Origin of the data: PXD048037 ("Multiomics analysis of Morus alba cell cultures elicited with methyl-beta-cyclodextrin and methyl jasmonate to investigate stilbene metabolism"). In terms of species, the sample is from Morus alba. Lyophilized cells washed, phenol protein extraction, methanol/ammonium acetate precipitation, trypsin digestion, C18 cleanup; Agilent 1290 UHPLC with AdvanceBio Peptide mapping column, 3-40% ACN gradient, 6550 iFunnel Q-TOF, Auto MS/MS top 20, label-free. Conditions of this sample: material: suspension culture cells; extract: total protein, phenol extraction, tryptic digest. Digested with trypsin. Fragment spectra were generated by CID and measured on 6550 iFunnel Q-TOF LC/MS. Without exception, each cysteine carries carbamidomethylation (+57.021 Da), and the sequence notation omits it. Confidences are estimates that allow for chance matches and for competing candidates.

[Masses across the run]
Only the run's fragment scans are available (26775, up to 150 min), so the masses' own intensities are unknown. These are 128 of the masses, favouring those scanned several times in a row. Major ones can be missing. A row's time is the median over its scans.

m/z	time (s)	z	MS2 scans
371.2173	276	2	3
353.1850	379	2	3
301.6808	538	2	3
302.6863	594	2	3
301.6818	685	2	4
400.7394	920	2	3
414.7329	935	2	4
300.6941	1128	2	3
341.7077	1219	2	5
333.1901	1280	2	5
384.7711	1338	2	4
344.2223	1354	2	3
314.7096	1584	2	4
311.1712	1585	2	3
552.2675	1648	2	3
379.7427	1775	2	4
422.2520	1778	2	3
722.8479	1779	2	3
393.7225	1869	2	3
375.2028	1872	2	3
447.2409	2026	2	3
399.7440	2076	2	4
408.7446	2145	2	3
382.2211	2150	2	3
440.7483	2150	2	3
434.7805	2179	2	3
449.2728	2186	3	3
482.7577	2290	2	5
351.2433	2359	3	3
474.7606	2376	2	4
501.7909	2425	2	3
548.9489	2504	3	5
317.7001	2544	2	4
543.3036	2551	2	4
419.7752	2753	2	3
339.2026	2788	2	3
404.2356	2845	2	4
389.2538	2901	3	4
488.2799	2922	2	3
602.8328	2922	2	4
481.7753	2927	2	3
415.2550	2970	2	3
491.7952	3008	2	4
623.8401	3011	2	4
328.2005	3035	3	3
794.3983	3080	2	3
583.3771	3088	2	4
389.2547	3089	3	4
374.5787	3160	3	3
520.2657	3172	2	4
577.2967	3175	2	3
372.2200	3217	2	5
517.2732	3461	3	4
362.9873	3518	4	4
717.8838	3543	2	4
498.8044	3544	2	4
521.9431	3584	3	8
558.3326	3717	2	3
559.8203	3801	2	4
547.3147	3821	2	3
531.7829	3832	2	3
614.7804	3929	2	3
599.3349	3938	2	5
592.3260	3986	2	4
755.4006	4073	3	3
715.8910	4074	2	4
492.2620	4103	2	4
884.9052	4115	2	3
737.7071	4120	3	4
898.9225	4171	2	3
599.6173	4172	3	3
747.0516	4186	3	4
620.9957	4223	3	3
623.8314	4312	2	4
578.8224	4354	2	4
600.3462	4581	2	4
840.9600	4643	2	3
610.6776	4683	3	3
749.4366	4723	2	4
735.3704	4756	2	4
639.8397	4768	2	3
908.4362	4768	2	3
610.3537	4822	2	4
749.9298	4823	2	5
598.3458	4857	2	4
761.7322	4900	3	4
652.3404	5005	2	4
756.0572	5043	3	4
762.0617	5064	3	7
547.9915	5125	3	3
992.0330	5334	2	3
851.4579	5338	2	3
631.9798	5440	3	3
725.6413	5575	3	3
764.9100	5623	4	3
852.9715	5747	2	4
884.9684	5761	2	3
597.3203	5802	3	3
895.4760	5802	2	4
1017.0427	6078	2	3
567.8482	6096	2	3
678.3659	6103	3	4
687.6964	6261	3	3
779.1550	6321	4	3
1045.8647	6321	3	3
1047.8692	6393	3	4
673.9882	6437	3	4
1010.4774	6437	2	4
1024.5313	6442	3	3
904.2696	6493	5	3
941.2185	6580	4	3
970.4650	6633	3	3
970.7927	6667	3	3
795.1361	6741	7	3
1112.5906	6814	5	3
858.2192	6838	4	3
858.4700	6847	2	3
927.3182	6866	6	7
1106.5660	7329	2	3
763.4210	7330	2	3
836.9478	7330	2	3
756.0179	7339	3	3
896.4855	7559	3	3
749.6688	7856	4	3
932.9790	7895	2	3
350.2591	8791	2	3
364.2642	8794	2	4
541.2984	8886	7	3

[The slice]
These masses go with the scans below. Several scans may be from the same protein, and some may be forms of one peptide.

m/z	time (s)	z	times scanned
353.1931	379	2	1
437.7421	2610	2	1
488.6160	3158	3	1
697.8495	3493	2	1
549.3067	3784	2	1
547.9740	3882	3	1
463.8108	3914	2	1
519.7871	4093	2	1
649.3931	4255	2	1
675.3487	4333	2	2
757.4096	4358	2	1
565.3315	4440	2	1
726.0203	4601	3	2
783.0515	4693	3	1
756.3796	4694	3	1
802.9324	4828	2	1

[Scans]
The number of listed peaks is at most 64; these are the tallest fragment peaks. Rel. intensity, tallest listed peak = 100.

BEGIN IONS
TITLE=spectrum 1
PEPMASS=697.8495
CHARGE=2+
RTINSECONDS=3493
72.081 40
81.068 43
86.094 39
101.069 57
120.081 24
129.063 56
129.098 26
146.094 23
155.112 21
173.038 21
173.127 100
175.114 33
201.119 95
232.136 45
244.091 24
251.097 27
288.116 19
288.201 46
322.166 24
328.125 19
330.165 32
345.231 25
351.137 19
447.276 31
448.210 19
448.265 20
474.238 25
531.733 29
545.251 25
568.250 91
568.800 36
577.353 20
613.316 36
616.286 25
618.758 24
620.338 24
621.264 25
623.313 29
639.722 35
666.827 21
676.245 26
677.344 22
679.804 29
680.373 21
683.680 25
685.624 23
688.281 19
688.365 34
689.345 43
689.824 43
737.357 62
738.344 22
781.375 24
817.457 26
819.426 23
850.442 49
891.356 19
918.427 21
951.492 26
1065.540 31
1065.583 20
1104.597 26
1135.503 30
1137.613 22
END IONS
Assignment: SLENTLNYDLGR
Confidence in the match: 99%
Protein: Beta'-coat protein (L484_019430, W9S4T4, Morus notabilis)
Assigned peaks:
86.094,imm L/I
173.127,a2
232.136,y2
330.165,b3
345.231,y3
545.251,b5
623.313,y5
689.345,parent-NH3^2
737.357,y6
850.442,y7
918.427,b8-NH3
951.492,y8
1065.540,y9

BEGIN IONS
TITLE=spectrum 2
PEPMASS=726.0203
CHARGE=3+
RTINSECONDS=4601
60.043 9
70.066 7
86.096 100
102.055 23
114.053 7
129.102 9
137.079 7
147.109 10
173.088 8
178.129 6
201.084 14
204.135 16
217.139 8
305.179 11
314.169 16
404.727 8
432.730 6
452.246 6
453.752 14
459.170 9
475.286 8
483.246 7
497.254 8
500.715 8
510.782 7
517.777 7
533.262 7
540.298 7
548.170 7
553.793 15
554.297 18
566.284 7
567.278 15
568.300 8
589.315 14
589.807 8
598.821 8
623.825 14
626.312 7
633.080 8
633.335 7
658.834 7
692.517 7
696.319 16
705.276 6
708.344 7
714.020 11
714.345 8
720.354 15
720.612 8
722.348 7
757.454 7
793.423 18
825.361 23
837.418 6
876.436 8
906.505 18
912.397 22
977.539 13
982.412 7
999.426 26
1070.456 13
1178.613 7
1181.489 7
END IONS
Assignment: LDSHLGGLLAEASSEEDFTGK
Confidence in the match: 99%
Protein: Leucine aminopeptidase 3 (L484_002874, W9RX96, Morus notabilis)
Assigned peaks:
60.043,imm S
86.096,imm L/I
102.055,imm E
129.102,y1-H2O
204.135,y2
305.179,y3
314.169,int. LAE
452.246,y4
453.752,b9^2
553.793,b11^2
554.297,b11^2 M+1
566.284,b5
567.278,y5
589.315,b12^2
623.825,b13-H2O^2
696.319,y6
720.354,parent-NH3^3
793.423,b8
825.361,y7
906.505,b9
912.397,y8
977.539,b10
982.412,y9-NH3
999.426,y9
1070.456,y10
1181.489,y11-H2O

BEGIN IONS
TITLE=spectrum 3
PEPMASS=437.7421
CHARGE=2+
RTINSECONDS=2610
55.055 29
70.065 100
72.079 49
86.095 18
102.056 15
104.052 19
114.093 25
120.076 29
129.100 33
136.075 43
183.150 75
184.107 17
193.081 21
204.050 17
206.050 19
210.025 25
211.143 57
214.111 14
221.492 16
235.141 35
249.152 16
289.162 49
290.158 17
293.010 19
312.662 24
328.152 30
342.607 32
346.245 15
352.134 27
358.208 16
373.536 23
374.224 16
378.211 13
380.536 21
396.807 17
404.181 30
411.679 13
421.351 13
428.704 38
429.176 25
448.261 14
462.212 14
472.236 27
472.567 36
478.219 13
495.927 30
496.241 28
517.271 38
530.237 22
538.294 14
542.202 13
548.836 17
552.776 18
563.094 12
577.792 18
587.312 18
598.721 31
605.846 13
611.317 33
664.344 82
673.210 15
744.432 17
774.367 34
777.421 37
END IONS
Assignment: PIFLDNR
Confidence in the match: 98%
Protein: 4-hydroxyphenylpyruvate dioxygenase (L484_020945, W9QP32, Morus notabilis)
Assigned peaks:
70.065,imm P
86.095,imm L/I
183.150,a2
211.143,b2
289.162,y2
358.208,b3
404.181,y3
517.271,y4
664.344,y5
777.421,y6

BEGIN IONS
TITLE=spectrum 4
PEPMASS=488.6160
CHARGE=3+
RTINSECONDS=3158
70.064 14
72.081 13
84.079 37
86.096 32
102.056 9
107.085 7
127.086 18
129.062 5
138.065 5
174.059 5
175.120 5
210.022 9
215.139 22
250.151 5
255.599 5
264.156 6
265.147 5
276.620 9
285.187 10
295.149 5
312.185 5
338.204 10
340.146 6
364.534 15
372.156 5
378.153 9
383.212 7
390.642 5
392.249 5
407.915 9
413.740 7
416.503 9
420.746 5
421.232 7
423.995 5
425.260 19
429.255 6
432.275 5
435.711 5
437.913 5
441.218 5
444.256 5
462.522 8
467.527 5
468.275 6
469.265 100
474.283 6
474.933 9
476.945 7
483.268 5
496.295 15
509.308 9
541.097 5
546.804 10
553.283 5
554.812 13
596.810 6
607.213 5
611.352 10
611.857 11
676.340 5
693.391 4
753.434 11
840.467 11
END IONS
Assignment: ELLK[Carbamyl]PSASVALHR
Confidence in the match: 90%
Protein: 26S protease regulatory subunit 6B-like protein (L484_018812, W9R6T4, Morus notabilis)
Assigned peaks:
70.064,imm P
72.081,imm V
86.096,imm L/I
102.056,a1
175.120,y1
215.139,a2
295.149,y2-NH3
338.204,b3-H2O
383.212,b7-NH3^2
420.746,y8^2
425.260,y3
469.265,y9^2
496.295,y4
509.308,b4-H2O
554.812,y10^2
611.352,y11^2
611.857,y11^2 M+1
693.391,b6-H2O
753.434,y7
840.467,y8

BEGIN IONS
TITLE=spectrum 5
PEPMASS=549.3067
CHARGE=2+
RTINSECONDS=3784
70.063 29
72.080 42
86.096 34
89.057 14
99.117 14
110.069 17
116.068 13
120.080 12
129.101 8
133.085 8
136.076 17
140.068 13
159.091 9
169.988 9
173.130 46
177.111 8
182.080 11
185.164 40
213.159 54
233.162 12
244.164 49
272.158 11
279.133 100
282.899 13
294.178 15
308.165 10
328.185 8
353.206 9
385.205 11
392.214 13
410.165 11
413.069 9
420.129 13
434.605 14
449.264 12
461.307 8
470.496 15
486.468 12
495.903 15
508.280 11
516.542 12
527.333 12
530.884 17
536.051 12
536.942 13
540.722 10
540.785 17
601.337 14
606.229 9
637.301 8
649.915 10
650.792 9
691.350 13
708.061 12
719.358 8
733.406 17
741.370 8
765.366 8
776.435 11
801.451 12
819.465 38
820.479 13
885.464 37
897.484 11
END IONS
Assignment: SLAVHPTLPY
Confidence in the match: 98%
Protein: Beta'-coat protein (L484_019430, W9S4T4, Morus notabilis)
Assigned peaks:
70.063,imm P
72.080,imm V
86.096,imm L/I
110.069,imm H
136.076,imm Y
182.080,y1
244.164,a3
272.158,b3
279.133,y2
392.214,y3
508.280,b5
540.785,parent-NH3^2
801.451,b8-H2O
819.465,b8
897.484,y8

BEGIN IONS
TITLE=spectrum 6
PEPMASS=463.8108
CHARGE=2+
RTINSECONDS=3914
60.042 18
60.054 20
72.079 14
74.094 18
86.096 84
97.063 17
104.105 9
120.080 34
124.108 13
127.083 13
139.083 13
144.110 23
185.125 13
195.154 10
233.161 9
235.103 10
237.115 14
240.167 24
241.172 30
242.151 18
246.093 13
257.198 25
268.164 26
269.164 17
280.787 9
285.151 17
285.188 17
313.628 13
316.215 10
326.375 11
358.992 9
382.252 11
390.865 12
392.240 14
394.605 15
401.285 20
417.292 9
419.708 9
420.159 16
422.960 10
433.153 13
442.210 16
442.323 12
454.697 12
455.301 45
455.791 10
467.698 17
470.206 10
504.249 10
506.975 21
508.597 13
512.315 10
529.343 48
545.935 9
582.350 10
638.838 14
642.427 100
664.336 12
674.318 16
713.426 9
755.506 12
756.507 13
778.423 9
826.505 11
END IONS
Assignment: K[Carbamyl]ILQLLR
Confidence in the match: 90%
Protein: 60S ribosomal protein L7-4 (L484_003162, W9RR53, Morus notabilis)
Assigned peaks:
86.096,imm L/I
144.110,a1
257.198,a2
268.164,b2-NH3
285.188,b2
401.285,y3
512.315,y4-NH3
529.343,y4
642.427,y5
755.506,y6

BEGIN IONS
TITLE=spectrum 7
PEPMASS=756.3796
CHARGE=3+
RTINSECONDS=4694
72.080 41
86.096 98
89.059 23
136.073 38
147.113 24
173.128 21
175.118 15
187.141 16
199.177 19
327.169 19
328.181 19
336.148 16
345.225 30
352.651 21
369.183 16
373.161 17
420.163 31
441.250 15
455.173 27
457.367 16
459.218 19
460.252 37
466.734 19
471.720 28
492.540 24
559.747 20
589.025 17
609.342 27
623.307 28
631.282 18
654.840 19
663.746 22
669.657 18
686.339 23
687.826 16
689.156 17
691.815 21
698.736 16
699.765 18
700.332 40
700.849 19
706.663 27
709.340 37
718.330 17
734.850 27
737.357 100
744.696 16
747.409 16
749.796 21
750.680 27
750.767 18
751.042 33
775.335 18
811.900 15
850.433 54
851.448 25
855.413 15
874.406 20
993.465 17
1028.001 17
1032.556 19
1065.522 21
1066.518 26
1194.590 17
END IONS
Against scan 1, this peptide measures about 872.43 Da heavier. The peaks in common include scan 1's y3, y5, y6, y7 and y9.
Assignment: IWHATTYSLENTLNYDLGR
Confidence in the match: 90%
Protein: Beta'-coat protein (L484_019430, W9S4T4, Morus notabilis)
Assigned peaks:
86.096,imm L/I
136.073,imm Y
175.118,y1
345.225,y3
369.183,y6^2
460.252,y4
471.720,b8-H2O^2
623.307,y5
700.332,b12-H2O^2
709.340,b12^2
737.357,y6
850.433,y7
855.413,b7-H2O
1065.522,y9
1066.518,y9 M+1
1194.590,y10

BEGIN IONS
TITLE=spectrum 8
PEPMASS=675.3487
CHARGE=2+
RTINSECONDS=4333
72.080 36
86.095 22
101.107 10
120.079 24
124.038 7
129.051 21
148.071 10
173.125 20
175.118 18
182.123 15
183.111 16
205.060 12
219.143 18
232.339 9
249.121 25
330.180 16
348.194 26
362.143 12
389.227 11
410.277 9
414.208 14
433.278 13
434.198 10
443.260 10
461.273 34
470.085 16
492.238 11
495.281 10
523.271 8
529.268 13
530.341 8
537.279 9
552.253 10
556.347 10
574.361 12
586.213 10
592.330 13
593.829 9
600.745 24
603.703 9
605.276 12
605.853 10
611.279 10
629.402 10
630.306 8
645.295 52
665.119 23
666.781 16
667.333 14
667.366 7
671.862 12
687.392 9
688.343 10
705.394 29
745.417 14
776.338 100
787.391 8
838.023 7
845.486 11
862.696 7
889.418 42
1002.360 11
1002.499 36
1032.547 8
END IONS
Assignment: FTVLLMPNGSDR
Confidence in the match: 99%
Protein: ERBB-3 BINDING PROTEIN 1 (L484_012024, W9R290, Morus notabilis)
Assigned peaks:
72.080,imm V
86.095,imm L/I
120.079,imm F
175.118,y1
249.121,b2
330.180,b3-H2O
348.194,b3
433.278,a4
434.198,y4
443.260,b4-H2O
461.273,b4
556.347,b5-H2O
574.361,b5
645.295,y6
687.392,b6-H2O
705.394,b6
776.338,y7
889.418,y8
1002.499,y9

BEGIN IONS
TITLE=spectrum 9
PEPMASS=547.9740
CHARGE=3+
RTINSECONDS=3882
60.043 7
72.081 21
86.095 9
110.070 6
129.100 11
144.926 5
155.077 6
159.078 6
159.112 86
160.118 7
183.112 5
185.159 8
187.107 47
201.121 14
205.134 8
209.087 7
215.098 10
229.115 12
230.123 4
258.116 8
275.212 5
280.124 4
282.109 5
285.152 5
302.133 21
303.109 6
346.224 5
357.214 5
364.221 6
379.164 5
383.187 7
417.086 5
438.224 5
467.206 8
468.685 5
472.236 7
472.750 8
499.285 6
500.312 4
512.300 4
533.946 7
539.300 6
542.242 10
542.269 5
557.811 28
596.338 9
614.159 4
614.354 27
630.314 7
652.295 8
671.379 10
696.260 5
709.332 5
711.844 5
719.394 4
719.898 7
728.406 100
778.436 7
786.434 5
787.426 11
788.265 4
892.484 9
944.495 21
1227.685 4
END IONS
Assignment: SVDILGLGTGPEVEKK
Confidence in the match: 90%
Protein: Leucine aminopeptidase 3 (L484_002874, W9RX96, Morus notabilis)
Assigned peaks:
72.081,imm V
86.095,imm L/I
129.100,y1-H2O
159.112,a2
187.107,b2
275.212,y2
302.133,b3
357.214,int. VEK
472.750,y9^2
557.811,y11^2
614.354,y12^2
719.394,y14-H2O^2
719.898,y14-NH3^2
728.406,y14^2
786.434,y7
944.495,y9
1227.685,y12

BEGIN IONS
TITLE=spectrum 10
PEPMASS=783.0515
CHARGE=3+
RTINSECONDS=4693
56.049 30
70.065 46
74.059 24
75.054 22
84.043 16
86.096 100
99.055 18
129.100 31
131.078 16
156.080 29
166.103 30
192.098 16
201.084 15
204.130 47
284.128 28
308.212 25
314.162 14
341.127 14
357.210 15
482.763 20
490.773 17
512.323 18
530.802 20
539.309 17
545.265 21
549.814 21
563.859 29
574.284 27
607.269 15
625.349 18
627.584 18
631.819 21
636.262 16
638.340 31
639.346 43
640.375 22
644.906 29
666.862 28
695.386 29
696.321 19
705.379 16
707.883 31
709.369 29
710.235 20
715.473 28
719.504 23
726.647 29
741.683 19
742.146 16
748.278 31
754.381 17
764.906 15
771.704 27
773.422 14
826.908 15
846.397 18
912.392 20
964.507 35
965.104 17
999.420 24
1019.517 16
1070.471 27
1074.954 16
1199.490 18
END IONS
Assignment: unassigned

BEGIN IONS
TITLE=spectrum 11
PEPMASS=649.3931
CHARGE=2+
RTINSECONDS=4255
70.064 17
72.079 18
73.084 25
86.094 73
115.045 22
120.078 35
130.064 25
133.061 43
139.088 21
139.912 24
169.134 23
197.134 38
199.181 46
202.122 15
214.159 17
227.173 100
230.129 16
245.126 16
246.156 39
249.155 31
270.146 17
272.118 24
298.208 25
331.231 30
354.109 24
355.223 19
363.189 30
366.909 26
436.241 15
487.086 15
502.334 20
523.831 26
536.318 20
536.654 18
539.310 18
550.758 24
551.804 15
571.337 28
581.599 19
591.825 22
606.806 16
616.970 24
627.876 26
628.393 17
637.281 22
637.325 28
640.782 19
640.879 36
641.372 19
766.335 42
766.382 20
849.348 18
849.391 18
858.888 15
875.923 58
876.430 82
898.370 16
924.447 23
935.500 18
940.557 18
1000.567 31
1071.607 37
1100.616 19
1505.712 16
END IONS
Assignment: unknown

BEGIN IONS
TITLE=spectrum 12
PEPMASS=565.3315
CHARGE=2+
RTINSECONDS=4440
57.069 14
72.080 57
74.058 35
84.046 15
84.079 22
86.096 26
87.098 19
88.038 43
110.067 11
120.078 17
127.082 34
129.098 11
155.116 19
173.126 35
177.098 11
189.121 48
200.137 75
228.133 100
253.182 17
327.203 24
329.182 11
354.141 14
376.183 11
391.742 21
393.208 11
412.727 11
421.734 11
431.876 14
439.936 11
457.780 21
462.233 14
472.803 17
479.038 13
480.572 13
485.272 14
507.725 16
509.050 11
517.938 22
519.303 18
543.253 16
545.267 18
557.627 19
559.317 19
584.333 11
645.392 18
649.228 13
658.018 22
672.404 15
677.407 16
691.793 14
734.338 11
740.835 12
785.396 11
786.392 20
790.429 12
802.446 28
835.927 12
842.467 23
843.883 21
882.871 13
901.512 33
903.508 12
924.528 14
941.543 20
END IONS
Assignment: TVGAGVVSK[Carbamyl]VLG
Confidence in the match: 40%
Protein: Elongation factor Tu (L484_025018, W9QVI5, Morus notabilis), if the peptide is right
Assigned peaks:
72.080,imm V
86.096,imm L/I
173.126,a2
189.121,y2
228.133,int. VGA
327.203,int. AGVV
329.182,b4
412.727,b9-H2O^2
421.734,b9^2
485.272,b6
519.303,b11-NH3^2
584.333,b7
645.392,y6
842.467,b9
924.528,b10-NH3
941.543,b10

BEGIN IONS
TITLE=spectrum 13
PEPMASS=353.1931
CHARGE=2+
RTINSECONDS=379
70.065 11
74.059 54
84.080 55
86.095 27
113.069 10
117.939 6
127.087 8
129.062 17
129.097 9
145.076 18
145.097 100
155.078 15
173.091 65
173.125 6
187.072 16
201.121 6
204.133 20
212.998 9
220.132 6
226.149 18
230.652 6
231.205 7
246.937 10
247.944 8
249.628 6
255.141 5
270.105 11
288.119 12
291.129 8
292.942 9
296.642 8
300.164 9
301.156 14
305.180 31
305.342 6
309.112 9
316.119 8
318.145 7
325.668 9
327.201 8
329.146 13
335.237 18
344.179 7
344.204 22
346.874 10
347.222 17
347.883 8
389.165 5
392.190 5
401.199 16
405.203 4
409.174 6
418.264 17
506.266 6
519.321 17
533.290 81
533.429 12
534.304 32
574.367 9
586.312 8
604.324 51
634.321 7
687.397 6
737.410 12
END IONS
Assignment: TADITGK
Confidence in the match: 98%
Protein: Elongation factor Tu (L484_025018, W9QVI5, Morus notabilis)
Assigned peaks:
74.059,a1
84.080,imm K-NH3
86.095,imm L/I
145.097,a2
173.091,b2
187.072,int. AD
201.121,y4-NH3^2
204.133,y2
270.105,b3-H2O
288.119,b3
305.180,y3
401.199,b4
418.264,y4
533.290,y5
586.312,y6-H2O
604.324,y6

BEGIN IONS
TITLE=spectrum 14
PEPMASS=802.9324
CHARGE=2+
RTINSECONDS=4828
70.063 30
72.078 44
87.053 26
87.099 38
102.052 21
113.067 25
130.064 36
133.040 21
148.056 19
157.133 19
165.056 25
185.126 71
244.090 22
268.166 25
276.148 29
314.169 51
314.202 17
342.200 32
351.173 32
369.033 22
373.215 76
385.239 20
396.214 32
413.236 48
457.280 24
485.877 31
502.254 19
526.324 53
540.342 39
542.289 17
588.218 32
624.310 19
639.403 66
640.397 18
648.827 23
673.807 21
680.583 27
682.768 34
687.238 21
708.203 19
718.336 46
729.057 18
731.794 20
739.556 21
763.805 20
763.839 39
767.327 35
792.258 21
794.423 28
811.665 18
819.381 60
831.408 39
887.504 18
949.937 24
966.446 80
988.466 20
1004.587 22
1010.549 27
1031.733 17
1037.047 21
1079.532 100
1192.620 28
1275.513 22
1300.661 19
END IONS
Assignment: AIEVILFTSEEPTR
Confidence in the match: 99%
Protein: Ureidoglycolate hydrolase (L484_016363, W9QEA9, Morus notabilis)
Assigned peaks:
70.063,imm P
72.078,imm V
157.133,a2
185.126,b2
314.169,b3
342.200,int. IEV
373.215,y3
385.239,a4
413.236,b4
502.254,y4
526.324,b5
639.403,b6
718.336,y6
794.423,parent-NH3^2
819.381,y7
887.504,b8
966.446,y8
1079.532,y9
1192.620,y10

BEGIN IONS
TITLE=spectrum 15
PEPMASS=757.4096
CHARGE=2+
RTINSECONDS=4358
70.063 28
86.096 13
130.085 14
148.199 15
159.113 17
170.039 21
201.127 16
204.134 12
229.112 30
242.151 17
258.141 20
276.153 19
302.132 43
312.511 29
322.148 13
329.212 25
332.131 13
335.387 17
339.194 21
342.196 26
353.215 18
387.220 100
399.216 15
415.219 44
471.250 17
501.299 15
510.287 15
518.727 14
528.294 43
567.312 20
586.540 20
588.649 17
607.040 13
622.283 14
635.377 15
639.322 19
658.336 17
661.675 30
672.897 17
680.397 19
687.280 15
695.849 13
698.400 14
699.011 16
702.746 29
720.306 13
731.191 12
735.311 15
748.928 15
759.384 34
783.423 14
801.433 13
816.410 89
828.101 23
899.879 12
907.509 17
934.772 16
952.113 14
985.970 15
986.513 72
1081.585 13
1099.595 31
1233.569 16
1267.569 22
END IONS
Against scan 9, this peptide measures about 128.10 Da lighter. The peaks in common include that scan's b3. Moved by the same mass: scan 9's y7 to 658.336 (y6 here), y9 to 816.410 (y8 here), y12 to 1099.595 (y11 here).
Assignment: SVDILGLGTGPEVEK
Confidence in the match: 99%
Protein: Leucine aminopeptidase 3 (L484_002874, W9RX96, Morus notabilis)
Assigned peaks:
70.063,imm P
86.096,imm L/I
130.085,y1-NH3
159.113,a2
258.141,y2-H2O
276.153,y2
302.132,b3
387.220,a4
415.219,b4
510.287,b5-H2O
528.294,b5
567.312,b6-H2O
658.336,y6
680.397,b7-H2O
698.400,b7
759.384,y7
816.410,y8
986.513,y10
1081.585,y11-H2O
1099.595,y11

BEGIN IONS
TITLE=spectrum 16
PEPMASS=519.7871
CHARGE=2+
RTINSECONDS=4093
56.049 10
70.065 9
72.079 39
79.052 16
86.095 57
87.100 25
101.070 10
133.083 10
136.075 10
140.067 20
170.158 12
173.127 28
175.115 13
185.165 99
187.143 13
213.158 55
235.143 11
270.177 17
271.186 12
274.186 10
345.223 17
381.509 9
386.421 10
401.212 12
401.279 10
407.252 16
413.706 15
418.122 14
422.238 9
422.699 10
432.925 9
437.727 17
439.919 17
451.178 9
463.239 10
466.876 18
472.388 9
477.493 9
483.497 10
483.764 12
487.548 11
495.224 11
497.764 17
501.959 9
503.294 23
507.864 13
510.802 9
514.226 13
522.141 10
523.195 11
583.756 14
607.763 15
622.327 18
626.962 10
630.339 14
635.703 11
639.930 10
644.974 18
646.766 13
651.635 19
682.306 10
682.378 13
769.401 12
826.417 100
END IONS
Assignment: LVGFSNFVR
Confidence in the match: 30%
Protein: 4-hydroxyphenylpyruvate dioxygenase (L484_020945, W9QP32, Morus notabilis), if the peptide is right
Assigned peaks:
72.079,imm V
86.095,imm L/I
175.115,y1
185.165,a2
213.158,b2
270.177,b3
274.186,y2
413.706,y7^2
622.327,y5
769.401,y6
826.417,y7

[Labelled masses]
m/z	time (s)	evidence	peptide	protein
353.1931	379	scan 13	TADITGK	Elongation factor Tu (W9QVI5)
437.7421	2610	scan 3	PIFLDNR	4-hydroxyphenylpyruvate dioxygenase (W9QP32)
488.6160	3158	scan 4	ELLK[Carbamyl]PSASVALHR	26S protease regulatory subunit 6B-like protein (W9R6T4)
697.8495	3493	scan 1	SLENTLNYDLGR	Beta'-coat protein (W9S4T4)
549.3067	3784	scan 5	SLAVHPTLPY	Beta'-coat protein (W9S4T4)
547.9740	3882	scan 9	SVDILGLGTGPEVEKK	Leucine aminopeptidase 3 (W9RX96)
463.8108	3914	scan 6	K[Carbamyl]ILQLLR	60S ribosomal protein L7-4 (W9RR53)
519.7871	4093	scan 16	LVGFSNFVR (only a guess)	4-hydroxyphenylpyruvate dioxygenase (W9QP32), if the peptide is right
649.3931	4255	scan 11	no label	-
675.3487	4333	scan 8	FTVLLMPNGSDR	ERBB-3 BINDING PROTEIN 1 (W9R290)
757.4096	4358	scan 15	SVDILGLGTGPEVEK	Leucine aminopeptidase 3 (W9RX96)
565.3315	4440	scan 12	TVGAGVVSK[Carbamyl]VLG (only a guess)	Elongation factor Tu (W9QVI5), if the peptide is right
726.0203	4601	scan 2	LDSHLGGLLAEASSEEDFTGK	Leucine aminopeptidase 3 (W9RX96)
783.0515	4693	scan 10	no label	-
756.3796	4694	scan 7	IWHATTYSLENTLNYDLGR	Beta'-coat protein (W9S4T4)
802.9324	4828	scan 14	AIEVILFTSEEPTR	Ureidoglycolate hydrolase (W9QEA9)

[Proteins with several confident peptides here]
- Scans 1, 5 and 7: 3 peptides of Beta'-coat protein (L484_019430, W9S4T4, Morus notabilis). These scans cover residues 158-167 and 309-327 of its 358 residues.
- Scans 2, 9 and 15: 3 peptides of Leucine aminopeptidase 3 (L484_002874, W9RX96, Morus notabilis). These scans cover residues 118-138 and 236-251 of its 579 residues.